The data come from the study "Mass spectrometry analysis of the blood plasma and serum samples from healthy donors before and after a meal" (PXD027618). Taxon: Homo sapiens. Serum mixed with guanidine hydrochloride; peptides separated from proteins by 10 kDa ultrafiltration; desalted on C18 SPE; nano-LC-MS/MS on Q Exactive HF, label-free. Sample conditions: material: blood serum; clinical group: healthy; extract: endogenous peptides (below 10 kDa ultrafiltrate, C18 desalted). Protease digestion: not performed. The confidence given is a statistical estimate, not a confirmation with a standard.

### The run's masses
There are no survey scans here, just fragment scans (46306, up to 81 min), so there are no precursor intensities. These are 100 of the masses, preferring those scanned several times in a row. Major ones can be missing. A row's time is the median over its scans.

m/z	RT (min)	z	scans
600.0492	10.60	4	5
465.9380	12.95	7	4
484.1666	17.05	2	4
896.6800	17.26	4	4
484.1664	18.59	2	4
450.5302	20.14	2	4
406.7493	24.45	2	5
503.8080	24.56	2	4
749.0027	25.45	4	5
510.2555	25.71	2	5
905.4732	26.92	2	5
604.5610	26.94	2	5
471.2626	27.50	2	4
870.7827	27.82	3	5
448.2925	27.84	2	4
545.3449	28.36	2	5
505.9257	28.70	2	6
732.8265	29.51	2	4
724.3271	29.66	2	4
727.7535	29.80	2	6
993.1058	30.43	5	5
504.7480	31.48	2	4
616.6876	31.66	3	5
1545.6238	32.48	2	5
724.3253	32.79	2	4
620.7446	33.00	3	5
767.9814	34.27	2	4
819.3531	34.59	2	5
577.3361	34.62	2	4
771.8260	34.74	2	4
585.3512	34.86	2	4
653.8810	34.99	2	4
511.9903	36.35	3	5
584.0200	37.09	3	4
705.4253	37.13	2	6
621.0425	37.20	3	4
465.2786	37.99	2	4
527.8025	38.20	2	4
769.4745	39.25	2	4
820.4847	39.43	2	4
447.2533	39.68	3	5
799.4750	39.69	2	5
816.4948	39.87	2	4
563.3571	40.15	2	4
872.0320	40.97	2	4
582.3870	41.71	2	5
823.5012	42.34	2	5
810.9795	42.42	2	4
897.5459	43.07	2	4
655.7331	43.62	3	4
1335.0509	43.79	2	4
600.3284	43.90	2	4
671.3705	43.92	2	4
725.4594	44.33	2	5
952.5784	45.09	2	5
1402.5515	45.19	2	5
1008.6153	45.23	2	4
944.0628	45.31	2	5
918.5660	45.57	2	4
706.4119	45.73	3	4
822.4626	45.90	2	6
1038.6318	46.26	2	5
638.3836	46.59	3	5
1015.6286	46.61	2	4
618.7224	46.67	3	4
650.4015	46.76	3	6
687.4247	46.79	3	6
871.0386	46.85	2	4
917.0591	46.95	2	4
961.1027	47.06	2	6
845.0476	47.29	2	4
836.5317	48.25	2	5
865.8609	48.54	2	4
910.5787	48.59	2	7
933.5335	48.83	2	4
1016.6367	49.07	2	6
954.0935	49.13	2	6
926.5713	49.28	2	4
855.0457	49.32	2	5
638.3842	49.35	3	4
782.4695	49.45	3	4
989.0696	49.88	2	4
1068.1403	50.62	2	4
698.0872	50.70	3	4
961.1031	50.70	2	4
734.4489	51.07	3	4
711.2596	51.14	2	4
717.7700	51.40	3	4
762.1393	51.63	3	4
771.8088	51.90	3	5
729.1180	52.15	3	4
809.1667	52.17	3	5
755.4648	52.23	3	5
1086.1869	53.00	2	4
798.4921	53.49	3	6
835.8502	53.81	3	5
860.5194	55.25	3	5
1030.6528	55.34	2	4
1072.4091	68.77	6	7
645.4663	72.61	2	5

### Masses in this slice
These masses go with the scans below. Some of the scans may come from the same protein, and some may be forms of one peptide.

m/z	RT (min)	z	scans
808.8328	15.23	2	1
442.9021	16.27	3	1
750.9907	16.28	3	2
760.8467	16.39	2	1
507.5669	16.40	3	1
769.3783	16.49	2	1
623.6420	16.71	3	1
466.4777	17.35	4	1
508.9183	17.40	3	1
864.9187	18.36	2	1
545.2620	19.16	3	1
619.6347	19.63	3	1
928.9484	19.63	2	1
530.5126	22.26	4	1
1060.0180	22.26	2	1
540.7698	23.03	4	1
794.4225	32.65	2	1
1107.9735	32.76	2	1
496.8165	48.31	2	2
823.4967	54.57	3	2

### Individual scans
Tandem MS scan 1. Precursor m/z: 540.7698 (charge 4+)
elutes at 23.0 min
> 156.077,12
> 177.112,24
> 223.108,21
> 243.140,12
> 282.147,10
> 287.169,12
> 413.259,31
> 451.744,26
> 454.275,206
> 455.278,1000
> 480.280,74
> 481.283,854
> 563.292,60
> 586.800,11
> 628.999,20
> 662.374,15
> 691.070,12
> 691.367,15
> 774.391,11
Ion assignments: 563.292 (y5); 282.147 (y5^2); 691.367 (y6 +K); 451.744 (y8^2 +PN); 774.391 (y14^2)
Top candidate: QEILESEEKGDPNKPSGFR (low)
Source protein: PDZ and LIM domain protein 1 (PDLIM1, O00151), if the peptide is right

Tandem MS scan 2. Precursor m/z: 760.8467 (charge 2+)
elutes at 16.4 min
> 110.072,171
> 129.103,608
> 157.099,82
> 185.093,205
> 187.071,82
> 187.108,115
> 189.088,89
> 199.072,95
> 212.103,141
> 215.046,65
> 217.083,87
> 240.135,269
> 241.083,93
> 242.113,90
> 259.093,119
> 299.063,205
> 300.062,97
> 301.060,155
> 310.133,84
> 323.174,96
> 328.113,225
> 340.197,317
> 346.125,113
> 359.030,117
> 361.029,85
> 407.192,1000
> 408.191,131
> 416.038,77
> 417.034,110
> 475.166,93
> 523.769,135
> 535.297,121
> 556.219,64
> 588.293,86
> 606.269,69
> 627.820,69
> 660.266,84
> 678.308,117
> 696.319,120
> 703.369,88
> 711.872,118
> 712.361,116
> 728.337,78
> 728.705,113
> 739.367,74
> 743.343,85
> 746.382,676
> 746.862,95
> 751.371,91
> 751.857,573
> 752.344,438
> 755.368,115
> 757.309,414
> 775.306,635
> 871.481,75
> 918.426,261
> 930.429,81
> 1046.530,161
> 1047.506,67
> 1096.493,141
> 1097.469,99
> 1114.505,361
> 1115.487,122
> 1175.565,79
Ion assignments: 310.133 (y3 +SGF); 407.192 (y4 +P); 535.297 (y5 +K); 746.382 (y7 +PN); 918.426 (y9 +GD); 1046.530 (y10 +K); 523.769 (y10^2); 1175.565 (y11 +E); 588.293 (y11^2); 696.319 (y13^2 +SE); 217.083 (b2 +ES); 346.125 (b3 +E); 475.166 (b4 +E); 660.266 (b6 +KG); 775.306 (b7 +D); 1114.505 (b10 +PNK); 606.269 (b11^2 +P); 678.308 (b13^2 +SG); 199.072 (b2-H2O); 328.113 (b3-H2O); 757.309 (b7-H2O); 1096.493 (b10-H2O); 1097.469 (b10-NH3); 189.088 (a2); 751.857 (parent-H2O^2); 752.344 (parent-NH3^2); 157.099 (int(PS-CO)); 185.093 (int(PS)); 212.103 (int(PN)); 241.083 (int(EE-H2O)); 242.113 (int(PSG)); 259.093 (int(EE)); 340.197 (int(PNK)); 408.191 (y4 iso1)
Top candidate: ESEEKGDPNKPSGF (high)
Source protein: PDZ and LIM domain protein 1 (PDLIM1, O00151)

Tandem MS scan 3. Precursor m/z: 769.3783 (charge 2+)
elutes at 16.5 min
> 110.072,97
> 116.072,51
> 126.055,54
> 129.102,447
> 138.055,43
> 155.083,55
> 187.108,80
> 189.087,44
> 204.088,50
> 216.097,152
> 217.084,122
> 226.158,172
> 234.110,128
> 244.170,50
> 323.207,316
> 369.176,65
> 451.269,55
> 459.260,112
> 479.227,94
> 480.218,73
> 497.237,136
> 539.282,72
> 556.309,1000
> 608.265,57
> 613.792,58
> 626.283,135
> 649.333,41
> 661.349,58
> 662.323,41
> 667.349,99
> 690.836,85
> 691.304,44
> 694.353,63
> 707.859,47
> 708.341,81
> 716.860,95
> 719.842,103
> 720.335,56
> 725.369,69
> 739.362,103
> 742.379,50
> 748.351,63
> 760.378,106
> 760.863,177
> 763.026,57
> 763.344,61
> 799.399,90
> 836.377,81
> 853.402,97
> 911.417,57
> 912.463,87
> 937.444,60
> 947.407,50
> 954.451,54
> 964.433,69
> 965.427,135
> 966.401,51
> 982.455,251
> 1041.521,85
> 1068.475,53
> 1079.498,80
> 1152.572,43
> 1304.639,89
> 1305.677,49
Ion assignments: 234.110 (y2 +QS); 459.260 (y4 +PK); 556.309 (y5 +P); 799.399 (y7 +NE); 912.463 (y8 +L); 1041.521 (y9 +E); 649.333 (y11^2 +KQ); 369.176 (b3 +[Gln->pyro-Glu]-QEK); 497.237 (b4 +Q); 626.283 (b5 +E); 739.362 (b6 +L); 853.402 (b7 +N); 982.455 (b8 +E); 1079.498 (b9 +P); 1304.639 (b11 +PK); 716.860 (b12^2 +Q); 216.097 (y2-H2O); 217.084 (y2-NH3); 539.282 (y5-NH3); 667.349 (y6-H2O); 1152.572 (y10-NH3); 479.227 (b4-H2O); 480.218 (b4-NH3); 608.265 (b5-H2O); 836.377 (b7-NH3); 964.433 (b8-H2O); 965.427 (b8-NH3); 707.859 (b12-H2O^2); 708.341 (b12-NH3^2); 954.451 (a8); 760.378 (parent-H2O^2); 760.863 (parent-NH3^2); 226.158 (int(PK)); 323.207 (int(PPK)); 451.269 (int(PPKQ))
Top candidate: [Gln->pyro-Glu]-QEKQELNEPPKQS (high)
Source protein: PDZ and LIM domain protein 1 (PDLIM1, O00151)

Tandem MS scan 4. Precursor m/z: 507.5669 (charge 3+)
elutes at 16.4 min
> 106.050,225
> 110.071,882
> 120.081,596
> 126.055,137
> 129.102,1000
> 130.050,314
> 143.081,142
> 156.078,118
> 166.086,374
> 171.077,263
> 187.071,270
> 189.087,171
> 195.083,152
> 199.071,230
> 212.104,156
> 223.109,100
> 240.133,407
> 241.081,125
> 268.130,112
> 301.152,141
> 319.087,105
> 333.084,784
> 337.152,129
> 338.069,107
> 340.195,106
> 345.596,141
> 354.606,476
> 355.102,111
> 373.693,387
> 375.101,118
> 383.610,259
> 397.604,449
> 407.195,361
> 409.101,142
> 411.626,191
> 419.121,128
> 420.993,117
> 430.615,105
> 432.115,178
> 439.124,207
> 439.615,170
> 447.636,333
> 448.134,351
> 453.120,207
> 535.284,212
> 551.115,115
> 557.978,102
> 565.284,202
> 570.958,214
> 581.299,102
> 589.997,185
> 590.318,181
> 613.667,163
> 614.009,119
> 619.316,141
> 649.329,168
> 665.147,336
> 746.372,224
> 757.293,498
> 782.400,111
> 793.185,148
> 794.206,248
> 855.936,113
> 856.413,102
The same neutral mass as scan 2, in a different charge state and at about the same time. Recurring here: that scan's y4, y5 and y7.
Ion assignments: 166.086 (y1 +F); 223.109 (y2 +G); 407.195 (y4 +PS); 535.284 (y5 +K); 649.329 (y6 +N); 746.372 (y7 +P); 373.693 (y7^2); 199.071 (b2-H2O); 757.293 (b7-H2O); 189.087 (a2); 301.152 (int(KGD)); 340.195 (int(PNK)); 581.299 (int(PNKPSG)); 120.081 (immonium F)
Top candidate: ESEEKGDPNKPSGF (fairly high)
Source protein: PDZ and LIM domain protein 1 (PDLIM1, O00151)

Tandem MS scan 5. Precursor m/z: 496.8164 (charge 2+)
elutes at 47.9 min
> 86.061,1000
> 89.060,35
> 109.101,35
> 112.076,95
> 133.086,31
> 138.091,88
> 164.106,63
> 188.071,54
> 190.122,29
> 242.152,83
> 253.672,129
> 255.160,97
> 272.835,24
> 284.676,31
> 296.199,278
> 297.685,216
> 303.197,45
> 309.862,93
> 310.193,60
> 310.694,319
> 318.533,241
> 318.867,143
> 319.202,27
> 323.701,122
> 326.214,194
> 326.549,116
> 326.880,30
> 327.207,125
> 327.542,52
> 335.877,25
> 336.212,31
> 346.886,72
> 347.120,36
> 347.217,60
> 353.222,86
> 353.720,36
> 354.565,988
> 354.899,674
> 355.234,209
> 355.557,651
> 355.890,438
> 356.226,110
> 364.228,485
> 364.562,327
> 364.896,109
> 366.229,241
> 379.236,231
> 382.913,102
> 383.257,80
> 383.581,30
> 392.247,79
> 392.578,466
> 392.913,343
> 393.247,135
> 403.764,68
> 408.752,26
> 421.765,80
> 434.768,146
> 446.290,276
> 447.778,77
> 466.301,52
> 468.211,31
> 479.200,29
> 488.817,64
Ion assignments: -
Top candidate: no confident match

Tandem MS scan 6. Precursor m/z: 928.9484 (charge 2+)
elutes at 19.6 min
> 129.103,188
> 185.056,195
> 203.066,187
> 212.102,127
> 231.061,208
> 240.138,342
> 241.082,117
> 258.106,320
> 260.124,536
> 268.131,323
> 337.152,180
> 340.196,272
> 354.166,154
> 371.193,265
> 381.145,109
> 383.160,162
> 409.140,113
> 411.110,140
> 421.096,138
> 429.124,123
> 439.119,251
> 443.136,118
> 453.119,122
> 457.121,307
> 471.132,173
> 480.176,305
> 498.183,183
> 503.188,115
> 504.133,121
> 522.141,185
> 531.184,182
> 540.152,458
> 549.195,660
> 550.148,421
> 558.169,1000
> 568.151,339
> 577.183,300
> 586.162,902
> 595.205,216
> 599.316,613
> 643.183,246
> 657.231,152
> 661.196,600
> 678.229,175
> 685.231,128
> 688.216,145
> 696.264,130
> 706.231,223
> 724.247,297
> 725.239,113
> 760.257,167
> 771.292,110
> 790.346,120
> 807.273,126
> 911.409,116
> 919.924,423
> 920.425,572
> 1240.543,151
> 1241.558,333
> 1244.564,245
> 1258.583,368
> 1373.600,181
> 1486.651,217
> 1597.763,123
Ion assignments: 260.124 (y3 +PSG); 599.316 (y6 +PNK); 1244.564 (y12); 1373.600 (y13 +E); 1486.651 (y14 +L); 258.106 (b2 +QE); 371.193 (b3 +I); 1258.583 (b11); 1597.763 (b14 +PNK); 241.082 (b2-NH3); 354.166 (b3-NH3); 1240.543 (b11-H2O); 1241.558 (b11-NH3); 919.924 (parent-H2O^2); 920.425 (parent-NH3^2); 340.196 (int(PNK))
Top candidate: QEILESEEKGDPNKPSG (fairly high)
Source protein: PDZ and LIM domain protein 1 (PDLIM1, O00151)

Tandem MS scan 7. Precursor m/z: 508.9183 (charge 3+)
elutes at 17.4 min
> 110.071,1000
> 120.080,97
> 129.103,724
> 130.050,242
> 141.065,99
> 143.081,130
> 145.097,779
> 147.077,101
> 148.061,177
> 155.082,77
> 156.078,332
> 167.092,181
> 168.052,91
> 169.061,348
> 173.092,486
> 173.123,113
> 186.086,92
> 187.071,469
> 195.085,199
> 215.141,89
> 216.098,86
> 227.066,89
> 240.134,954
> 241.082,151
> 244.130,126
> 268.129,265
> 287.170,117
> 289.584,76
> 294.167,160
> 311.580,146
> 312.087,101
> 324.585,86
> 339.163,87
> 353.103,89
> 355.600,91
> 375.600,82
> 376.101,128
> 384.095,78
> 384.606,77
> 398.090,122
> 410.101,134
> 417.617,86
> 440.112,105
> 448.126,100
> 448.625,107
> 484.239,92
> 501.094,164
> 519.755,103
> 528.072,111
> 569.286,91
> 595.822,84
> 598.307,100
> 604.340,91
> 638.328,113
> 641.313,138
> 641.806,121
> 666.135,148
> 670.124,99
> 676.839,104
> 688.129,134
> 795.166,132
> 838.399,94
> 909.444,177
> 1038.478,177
Ion assignments: 156.078 (y1 +H); 838.399 (y7); 909.444 (y8 +A); 1038.478 (y9 +E); 519.755 (y9^2); 569.286 (y10^2 +V); 641.313 (y12^2 +SG); 676.839 (y13^2 +A); 173.092 (b2 +TA); 244.130 (b3 +A); 155.082 (b2-H2O); 145.097 (a2); 216.098 (int(ASG)); 110.071 (immonium H); 641.806 (y12^2 iso1)
Top candidate: TAASGVEANSRPLDH (high)
Source protein: PDZ and LIM domain protein 1 (PDLIM1, O00151)

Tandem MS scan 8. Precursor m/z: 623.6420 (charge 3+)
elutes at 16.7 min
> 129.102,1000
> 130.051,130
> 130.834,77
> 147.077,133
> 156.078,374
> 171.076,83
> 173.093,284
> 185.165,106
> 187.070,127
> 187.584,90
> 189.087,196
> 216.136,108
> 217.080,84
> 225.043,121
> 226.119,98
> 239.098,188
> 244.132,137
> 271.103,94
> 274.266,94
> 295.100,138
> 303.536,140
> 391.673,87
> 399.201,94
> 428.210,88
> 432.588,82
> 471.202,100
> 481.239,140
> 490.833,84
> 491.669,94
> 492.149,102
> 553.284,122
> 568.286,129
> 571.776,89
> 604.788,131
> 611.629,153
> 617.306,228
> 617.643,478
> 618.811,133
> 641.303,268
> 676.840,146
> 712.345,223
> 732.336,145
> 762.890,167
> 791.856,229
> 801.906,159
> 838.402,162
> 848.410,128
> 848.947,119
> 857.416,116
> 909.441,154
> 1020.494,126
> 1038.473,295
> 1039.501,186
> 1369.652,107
Relative to scan 7, the neutral mass is about 344.17 Da heavier. Shared peaks include scan 7's y1, y7, y8, y9, y12^2 and y13^2.
Ion assignments: 156.078 (y1 +H); 271.103 (y2 +D); 481.239 (y4 +PL); 838.402 (y7 +NSR); 909.441 (y8 +A); 1038.473 (y9 +E); 641.303 (y12^2 +SGV); 676.840 (y13^2 +A); 712.345 (y14^2 +A); 762.890 (y15^2 +T); 217.080 (b2 +ES); 173.093 (b3^2 +K); 732.336 (b8); 857.416 (b17^2); 1020.494 (y9-H2O); 428.210 (b4-H2O); 848.410 (b17-H2O^2); 189.087 (a2); 617.643 (parent-H2O^3); 216.136 (int(SK))
Top candidate: ESKTAASGVEANSRPLDH (high)
Source protein: PDZ and LIM domain protein 1 (PDLIM1, O00151)

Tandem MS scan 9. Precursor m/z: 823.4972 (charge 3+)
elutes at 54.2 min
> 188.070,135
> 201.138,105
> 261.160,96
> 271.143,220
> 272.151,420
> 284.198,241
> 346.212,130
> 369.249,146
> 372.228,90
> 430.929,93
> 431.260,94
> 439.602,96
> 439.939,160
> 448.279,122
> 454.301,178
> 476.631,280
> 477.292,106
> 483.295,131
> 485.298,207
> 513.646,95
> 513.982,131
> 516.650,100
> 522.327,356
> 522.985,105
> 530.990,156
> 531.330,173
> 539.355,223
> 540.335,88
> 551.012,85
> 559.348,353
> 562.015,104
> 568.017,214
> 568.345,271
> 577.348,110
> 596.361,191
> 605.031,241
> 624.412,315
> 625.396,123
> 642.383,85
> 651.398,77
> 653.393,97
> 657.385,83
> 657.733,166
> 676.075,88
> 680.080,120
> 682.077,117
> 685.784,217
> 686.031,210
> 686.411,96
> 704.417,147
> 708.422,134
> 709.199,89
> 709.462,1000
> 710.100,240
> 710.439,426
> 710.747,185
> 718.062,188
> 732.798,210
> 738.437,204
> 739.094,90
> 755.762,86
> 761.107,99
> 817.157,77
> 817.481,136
Ion assignments: -
Top candidate: none found

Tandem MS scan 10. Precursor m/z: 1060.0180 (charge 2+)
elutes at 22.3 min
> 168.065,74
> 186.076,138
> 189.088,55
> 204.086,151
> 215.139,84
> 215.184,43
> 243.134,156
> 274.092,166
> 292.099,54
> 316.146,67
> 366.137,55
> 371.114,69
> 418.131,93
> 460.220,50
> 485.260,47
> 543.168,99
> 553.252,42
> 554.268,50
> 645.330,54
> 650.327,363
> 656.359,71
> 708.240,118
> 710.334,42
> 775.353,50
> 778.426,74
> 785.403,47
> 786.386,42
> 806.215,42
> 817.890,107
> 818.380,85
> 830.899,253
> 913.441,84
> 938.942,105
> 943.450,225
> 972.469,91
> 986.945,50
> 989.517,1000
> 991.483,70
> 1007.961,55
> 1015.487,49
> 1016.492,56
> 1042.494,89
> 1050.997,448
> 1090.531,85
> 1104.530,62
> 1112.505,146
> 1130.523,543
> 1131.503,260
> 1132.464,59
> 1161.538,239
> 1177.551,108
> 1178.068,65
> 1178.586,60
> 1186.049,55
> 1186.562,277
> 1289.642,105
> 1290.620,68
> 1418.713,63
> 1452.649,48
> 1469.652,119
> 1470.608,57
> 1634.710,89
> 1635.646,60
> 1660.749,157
Ion assignments: 650.327 (y6); 778.426 (y7 +K); 989.517 (y9 +PN); 1104.530 (y10 +D); 1161.538 (y11 +G); 1289.642 (y12 +K); 645.330 (y12^2); 1418.713 (y13 +E); 817.890 (y15^2 +SE); 938.942 (y17^2 +LE); 243.134 (b2 +EI); 485.260 (b4 +LE); 1015.487 (b9); 1130.523 (b10 +D); 972.469 (y9-NH3); 554.268 (b5-H2O); 1112.505 (b10-H2O); 1452.649 (b13-NH3); 775.353 (b14-NH3^2); 818.380 (b15-H2O^2); 215.139 (a2); 1050.997 (parent-H2O^2); 1016.492 (b9 iso1)
Top candidate: EILESEEKGDPNKPSGFRS (high)
Source protein: PDZ and LIM domain protein 1 (PDLIM1, O00151)

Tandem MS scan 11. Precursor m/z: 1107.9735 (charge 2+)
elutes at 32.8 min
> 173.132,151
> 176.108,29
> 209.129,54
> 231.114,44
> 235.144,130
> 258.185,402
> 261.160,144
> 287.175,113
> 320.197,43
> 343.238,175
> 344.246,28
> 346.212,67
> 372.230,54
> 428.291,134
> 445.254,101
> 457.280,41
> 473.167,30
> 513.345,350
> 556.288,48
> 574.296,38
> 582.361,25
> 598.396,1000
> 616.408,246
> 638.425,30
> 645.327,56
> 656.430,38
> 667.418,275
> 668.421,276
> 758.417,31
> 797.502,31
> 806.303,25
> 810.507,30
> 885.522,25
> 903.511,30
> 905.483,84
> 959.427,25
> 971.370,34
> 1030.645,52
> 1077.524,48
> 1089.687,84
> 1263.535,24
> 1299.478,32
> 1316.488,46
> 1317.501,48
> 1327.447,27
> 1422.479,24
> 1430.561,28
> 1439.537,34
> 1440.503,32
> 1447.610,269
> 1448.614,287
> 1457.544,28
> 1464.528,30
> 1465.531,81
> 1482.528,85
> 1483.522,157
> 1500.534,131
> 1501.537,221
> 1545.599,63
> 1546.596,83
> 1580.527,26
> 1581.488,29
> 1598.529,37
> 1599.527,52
Ion assignments: -
Top candidate: no peptide assigned

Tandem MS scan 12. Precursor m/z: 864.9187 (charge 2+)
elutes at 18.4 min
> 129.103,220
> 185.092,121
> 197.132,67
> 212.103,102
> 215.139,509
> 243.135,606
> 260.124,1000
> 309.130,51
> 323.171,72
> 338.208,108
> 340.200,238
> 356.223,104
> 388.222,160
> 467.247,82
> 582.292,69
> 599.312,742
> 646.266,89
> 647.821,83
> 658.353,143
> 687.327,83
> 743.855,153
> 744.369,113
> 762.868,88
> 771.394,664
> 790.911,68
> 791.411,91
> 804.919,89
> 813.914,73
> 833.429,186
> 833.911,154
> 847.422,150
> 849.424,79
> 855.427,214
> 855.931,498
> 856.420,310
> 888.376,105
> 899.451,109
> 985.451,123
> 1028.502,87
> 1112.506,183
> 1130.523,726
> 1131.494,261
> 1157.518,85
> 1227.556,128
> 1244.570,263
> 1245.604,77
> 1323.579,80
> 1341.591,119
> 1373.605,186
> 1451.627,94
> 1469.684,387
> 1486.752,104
Compared with scan 6, this peptide measures about 128.06 Da lighter. Recurring here: that scan's y3, y6, y12 and y13. Moved by the same mass: scan 6's b3 to 243.135 (b2 here), b11 to 1130.523 (b10 here), b14 to 1469.684 (b13 here).
Ion assignments: 260.124 (y3 +PSG); 388.222 (y4 +K); 599.312 (y6 +PN); 771.394 (y8 +GD); 899.451 (y9 +K); 1028.502 (y10 +E); 1157.518 (y11 +E); 1244.570 (y12 +S); 1373.605 (y13 +E); 687.327 (y13^2); 1486.752 (y14 +L); 743.855 (y14^2); 243.135 (b2 +EI); 356.223 (b3 +L); 1130.523 (b10); 1227.556 (b11 +P); 1341.591 (b12 +N); 1469.684 (b13 +K); 582.292 (y6-NH3); 791.411 (y15-H2O^2); 338.208 (b3-H2O); 467.247 (b4-H2O); 1112.506 (b10-H2O); 1323.579 (b12-H2O); 215.139 (a2); 855.931 (parent-H2O^2); 856.420 (parent-NH3^2); 185.092 (int(PS)); 212.103 (int(PN)); 340.200 (int(PNK)); 744.369 (y14^2 iso1)
Top candidate: EILESEEKGDPNKPSG (high)
Source protein: PDZ and LIM domain protein 1 (PDLIM1, O00151)

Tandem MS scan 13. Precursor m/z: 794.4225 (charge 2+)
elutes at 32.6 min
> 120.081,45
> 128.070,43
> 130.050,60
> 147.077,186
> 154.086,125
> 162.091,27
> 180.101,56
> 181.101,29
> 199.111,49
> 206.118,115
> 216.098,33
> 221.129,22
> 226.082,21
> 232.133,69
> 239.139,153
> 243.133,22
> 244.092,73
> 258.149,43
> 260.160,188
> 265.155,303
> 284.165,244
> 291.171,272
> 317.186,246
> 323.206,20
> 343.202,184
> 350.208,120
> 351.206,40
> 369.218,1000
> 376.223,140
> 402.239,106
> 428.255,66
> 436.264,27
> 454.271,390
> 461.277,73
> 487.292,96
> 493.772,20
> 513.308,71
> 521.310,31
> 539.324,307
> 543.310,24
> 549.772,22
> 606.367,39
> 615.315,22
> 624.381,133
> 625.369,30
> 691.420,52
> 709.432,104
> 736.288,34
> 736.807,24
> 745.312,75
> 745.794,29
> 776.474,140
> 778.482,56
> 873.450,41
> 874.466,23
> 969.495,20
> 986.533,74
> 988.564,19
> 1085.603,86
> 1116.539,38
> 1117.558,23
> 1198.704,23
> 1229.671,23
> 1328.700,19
Ion assignments: 147.077 (y1 +Q); 260.160 (y2 +L); 244.092 (b2 +NE); 969.495 (b9); 1116.539 (b10 +F); 615.315 (b11^2 +L); 1328.700 (b12 +V); 130.050 (y1-NH3); 243.133 (y2-NH3); 1229.671 (y11-H2O); 226.082 (b2-H2O); 549.772 (b10-H2O^2); 216.098 (a2); 120.081 (immonium F); 1117.558 (b10 iso1)
Top candidate: NEPPKQSTSFLVLQ (fairly high)
Source protein: PDZ and LIM domain protein 1 (PDLIM1, O00151)

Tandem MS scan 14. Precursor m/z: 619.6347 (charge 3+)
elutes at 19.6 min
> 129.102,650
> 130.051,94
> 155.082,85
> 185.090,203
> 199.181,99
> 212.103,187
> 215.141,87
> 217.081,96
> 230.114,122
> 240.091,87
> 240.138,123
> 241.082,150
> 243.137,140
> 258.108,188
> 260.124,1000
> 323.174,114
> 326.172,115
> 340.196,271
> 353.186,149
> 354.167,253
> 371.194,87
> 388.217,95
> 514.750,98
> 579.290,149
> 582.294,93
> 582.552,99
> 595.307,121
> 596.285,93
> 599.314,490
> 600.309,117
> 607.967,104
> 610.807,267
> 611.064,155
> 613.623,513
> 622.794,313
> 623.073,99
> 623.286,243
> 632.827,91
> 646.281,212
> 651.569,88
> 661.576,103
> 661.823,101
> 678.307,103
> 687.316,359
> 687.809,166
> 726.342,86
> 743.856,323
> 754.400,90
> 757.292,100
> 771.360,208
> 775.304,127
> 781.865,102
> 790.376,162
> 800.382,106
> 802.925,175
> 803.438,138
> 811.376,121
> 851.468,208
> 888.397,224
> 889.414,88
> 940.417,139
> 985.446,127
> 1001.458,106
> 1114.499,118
The same neutral mass as scan 6, in a different charge state and at about the same time. The peaks in common include that scan's b2, b3, y3 and y6.
Ion assignments: 260.124 (y3 +PSG); 388.217 (y4 +K); 599.314 (y6 +PN); 771.360 (y8 +GD); 514.750 (y10^2 +EK); 579.290 (y11^2 +E); 622.794 (y12^2 +S); 687.316 (y13^2 +E); 743.856 (y14^2 +L); 800.382 (y15^2 +I); 258.108 (b2 +QE); 371.194 (b3 +I); 678.307 (b12^2); 582.294 (y6-NH3); 240.091 (b2-H2O); 241.082 (b2-NH3); 353.186 (b3-H2O); 354.167 (b3-NH3); 595.307 (b5-H2O); 596.285 (b5-NH3); 811.376 (b7-H2O); 940.417 (b8-H2O); 726.342 (b13-H2O^2); 790.376 (b14-H2O^2); 230.114 (a2); 613.623 (parent-H2O^3); 185.090 (int(PS)); 212.103 (int(PN)); 215.141 (int(EI-CO)); 217.081 (int(ES)); 243.137 (int(EI)); 340.196 (int(PNK)); 600.309 (y6 iso1); 623.286 (y12^2 iso1); 687.809 (y13^2 iso1)
Top candidate: QEILESEEKGDPNKPSG (high)
Source protein: PDZ and LIM domain protein 1 (PDLIM1, O00151)

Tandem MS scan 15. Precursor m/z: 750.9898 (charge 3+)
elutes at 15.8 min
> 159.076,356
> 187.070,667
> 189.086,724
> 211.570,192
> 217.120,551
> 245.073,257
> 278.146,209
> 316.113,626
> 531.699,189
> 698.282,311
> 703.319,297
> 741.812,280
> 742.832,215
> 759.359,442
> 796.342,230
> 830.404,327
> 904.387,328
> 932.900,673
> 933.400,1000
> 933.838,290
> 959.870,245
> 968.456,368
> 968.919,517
Ion assignments: -
Top candidate: unknown

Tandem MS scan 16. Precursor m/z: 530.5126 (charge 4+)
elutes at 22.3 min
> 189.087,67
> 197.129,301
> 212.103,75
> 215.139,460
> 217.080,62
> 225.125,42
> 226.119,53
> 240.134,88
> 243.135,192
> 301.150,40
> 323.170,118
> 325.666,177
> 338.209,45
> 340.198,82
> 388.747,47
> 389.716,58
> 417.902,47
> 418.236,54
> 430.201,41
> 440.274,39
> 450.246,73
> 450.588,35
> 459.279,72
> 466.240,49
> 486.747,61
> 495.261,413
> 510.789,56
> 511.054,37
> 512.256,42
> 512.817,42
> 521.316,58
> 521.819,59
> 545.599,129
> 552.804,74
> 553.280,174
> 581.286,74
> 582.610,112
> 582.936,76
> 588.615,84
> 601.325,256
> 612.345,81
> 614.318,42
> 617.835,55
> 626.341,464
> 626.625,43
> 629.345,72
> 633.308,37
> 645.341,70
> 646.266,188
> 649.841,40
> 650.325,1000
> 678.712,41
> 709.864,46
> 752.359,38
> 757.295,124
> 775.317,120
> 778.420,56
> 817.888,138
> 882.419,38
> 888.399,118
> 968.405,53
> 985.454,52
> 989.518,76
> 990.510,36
The same neutral mass as scan 10, at another charge and at about the same time. Shared peaks include scan 10's b2, y6, y7, y9, y12^2 and y15^2.
Ion assignments: 466.240 (y4); 553.280 (y5 +S); 650.325 (y6 +P); 325.666 (y6^2); 778.420 (y7 +K); 389.716 (y7^2); 989.518 (y9 +PN); 495.261 (y9^2); 581.286 (y11^2 +GD); 645.341 (y12^2 +K); 709.864 (y13^2 +E); 817.888 (y15^2 +SE); 545.599 (y15^3); 882.419 (y16^2 +E); 588.615 (y16^3); 243.135 (b2 +EI); 633.308 (y6-NH3); 486.747 (y9-NH3^2); 225.125 (b2-H2O); 338.209 (b3-H2O); 215.139 (a2); 189.087 (int(ES-CO)); 212.103 (int(PN)); 217.080 (int(ES)); 301.150 (int(KGD)); 340.198 (int(PNK)); 430.201 (int(EKGD)); 990.510 (y9 iso1)
Top candidate: EILESEEKGDPNKPSGFRS (high)
Source protein: PDZ and LIM domain protein 1 (PDLIM1, O00151)

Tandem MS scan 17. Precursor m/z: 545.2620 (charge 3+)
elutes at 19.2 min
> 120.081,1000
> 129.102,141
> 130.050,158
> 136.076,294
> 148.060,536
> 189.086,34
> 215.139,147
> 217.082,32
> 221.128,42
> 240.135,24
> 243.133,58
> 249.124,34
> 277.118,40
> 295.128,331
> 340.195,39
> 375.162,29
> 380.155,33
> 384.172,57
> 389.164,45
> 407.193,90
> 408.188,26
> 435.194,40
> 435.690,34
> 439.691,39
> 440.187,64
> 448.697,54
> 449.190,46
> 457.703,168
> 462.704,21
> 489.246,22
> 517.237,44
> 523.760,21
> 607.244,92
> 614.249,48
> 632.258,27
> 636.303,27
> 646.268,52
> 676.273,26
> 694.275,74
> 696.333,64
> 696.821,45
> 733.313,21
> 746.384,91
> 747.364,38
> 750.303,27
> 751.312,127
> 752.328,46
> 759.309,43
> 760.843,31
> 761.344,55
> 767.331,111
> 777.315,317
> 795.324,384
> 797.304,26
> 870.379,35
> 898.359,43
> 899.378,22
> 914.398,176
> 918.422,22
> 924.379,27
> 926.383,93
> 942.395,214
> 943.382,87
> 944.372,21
Compared with scan 2, the neutral mass is about 113.09 Da heavier. The peaks in common include scan 2's y4, y7, y9, y10^2 and y13^2.
Ion assignments: 407.193 (y4); 746.384 (y7 +PNK); 918.422 (y9 +GD); 523.760 (y10^2 +K); 696.333 (y13^2 +SEE); 760.843 (y14^2 +E); 243.133 (b2 +LE); 752.328 (y14-NH3^2); 870.379 (b8-H2O); 435.690 (b8-H2O^2); 215.139 (a2); 340.195 (int(PNK)); 120.081 (immonium F); 761.344 (y14^2 iso1)
Top candidate: LESEEKGDPNKPSGF (fairly high)
Source protein: PDZ and LIM domain protein 1 (PDLIM1, O00151)

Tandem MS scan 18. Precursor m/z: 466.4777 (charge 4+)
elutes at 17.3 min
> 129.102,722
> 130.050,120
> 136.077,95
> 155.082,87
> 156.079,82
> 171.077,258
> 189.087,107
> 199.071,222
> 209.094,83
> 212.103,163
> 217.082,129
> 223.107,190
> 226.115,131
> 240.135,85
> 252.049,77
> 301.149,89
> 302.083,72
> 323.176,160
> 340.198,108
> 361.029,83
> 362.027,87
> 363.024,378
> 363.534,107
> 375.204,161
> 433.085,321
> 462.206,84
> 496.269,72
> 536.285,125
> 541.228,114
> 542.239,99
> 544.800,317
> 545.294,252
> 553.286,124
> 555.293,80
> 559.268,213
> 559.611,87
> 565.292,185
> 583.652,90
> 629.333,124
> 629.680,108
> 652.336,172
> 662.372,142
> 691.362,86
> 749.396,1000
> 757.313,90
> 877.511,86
Against scan 2, this peptide measures about 342.20 Da heavier. The peaks in common include scan 2's b2. Moved by the same mass: scan 2's y3 to 652.336 (y6 here), y4 to 749.396 (y7 here), y5 to 877.511 (y8 here).
Ion assignments: 565.292 (y5); 652.336 (y6 +S); 749.396 (y7 +P); 375.204 (y7^2); 877.511 (y8 +K); 496.269 (y9^2 +N); 544.800 (y10^2 +P); 363.534 (y10^3); 217.082 (b2 +ES); 536.285 (y10-NH3^2); 199.071 (b2-H2O); 757.313 (b7-H2O); 189.087 (a2); 462.206 (parent-NH3^4); 301.149 (int(KGD)); 340.198 (int(PNK)); 545.294 (y10^2 iso1)
Top candidate: ESEEKGDPNKPSGFRSV (fairly high)
Source protein: PDZ and LIM domain protein 1 (PDLIM1, O00151)

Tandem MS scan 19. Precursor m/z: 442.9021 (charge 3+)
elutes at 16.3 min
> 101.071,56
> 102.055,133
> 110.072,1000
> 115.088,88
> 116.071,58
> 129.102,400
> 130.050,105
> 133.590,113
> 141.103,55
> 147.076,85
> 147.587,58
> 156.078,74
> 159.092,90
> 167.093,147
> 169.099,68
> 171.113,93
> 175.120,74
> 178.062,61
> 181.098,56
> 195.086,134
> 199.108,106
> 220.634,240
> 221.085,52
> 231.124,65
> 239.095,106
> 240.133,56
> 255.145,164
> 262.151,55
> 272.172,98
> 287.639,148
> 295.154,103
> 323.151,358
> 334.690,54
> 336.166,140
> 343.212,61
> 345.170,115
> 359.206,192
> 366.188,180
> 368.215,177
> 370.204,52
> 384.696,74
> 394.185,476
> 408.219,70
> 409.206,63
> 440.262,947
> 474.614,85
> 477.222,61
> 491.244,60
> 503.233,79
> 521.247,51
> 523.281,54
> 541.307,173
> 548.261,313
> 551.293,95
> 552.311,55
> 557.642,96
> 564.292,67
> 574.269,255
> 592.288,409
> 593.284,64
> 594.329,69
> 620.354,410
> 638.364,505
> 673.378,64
Ion assignments: 175.120 (y1 +R); 272.172 (y2 +P); 343.212 (y3 +A); 440.262 (y4 +P); 220.634 (y4^2); 541.307 (y5 +T); 638.364 (y6 +P); 368.215 (y7^2 +P); 323.151 (b4); 394.185 (b5 +A); 491.244 (b6 +P); 592.288 (b7 +T); 345.170 (b8^2 +P); 255.145 (y2-NH3); 262.151 (y5-H2O^2); 620.354 (y6-H2O); 359.206 (y7-H2O^2); 574.269 (b7-H2O); 287.639 (b7-H2O^2); 336.166 (b8-H2O^2); 384.696 (b9-H2O^2); 101.071 (a2); 295.154 (a4); 366.188 (a5); 564.292 (a7); 141.103 (int(AP-CO)); 167.093 (int(GH-CO)); 169.099 (int(AP)); 171.113 (int(PT-CO)); 181.098 (int(PT-H2O)); 195.086 (int(GH)); 199.108 (int(PT)); 110.072 (immonium H); 593.284 (b7 iso1)
Top candidate: AGGHAPTPPTPAPR (high)
Source protein: Programmed cell death 6-interacting protein (PDCD6IP, Q8WUM4)

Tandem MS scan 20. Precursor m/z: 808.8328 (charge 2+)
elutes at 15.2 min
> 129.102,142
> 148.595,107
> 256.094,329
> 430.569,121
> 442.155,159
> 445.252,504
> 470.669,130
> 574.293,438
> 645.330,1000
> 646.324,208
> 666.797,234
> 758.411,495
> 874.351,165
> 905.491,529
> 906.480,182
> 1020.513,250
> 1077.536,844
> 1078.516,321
Ion assignments: -
Top candidate: no reliable match

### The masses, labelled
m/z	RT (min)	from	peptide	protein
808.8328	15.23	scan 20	unassigned	-
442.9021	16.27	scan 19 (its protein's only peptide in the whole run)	AGGHAPTPPTPAPR	PDCD6IP (rests on one peptide)
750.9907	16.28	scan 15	unassigned	-
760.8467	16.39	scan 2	ESEEKGDPNKPSGF	PDLIM1
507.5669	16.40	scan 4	ESEEKGDPNKPSGF	PDLIM1
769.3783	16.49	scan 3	[Gln->pyro-Glu]-QEKQELNEPPKQS	PDLIM1
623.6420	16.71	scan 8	ESKTAASGVEANSRPLDH	PDLIM1
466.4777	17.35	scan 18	ESEEKGDPNKPSGFRSV	PDLIM1
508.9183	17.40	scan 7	TAASGVEANSRPLDH	PDLIM1
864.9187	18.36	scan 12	EILESEEKGDPNKPSG	PDLIM1
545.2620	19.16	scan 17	LESEEKGDPNKPSGF	PDLIM1
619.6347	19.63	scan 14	QEILESEEKGDPNKPSG	PDLIM1
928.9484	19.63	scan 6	QEILESEEKGDPNKPSG	PDLIM1
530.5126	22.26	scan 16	EILESEEKGDPNKPSGFRS	PDLIM1
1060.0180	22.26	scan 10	EILESEEKGDPNKPSGFRS	PDLIM1
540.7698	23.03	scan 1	QEILESEEKGDPNKPSGFR (uncertain)	PDLIM1, if the peptide is right
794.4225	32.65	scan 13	NEPPKQSTSFLVLQ	PDLIM1
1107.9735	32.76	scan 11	unassigned	-
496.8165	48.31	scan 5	unassigned	-
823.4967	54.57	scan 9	unassigned	-

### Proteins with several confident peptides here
- Scans 2, 3, 4, 6, 7, 8, 10, 12, 13, 14, 16, 17 and 18: 10 peptides of PDZ and LIM domain protein 1 (PDLIM1, O00151). These scans cover residues 164-181 and 201-240 of its 329 residues. Scan 1 may belong here too.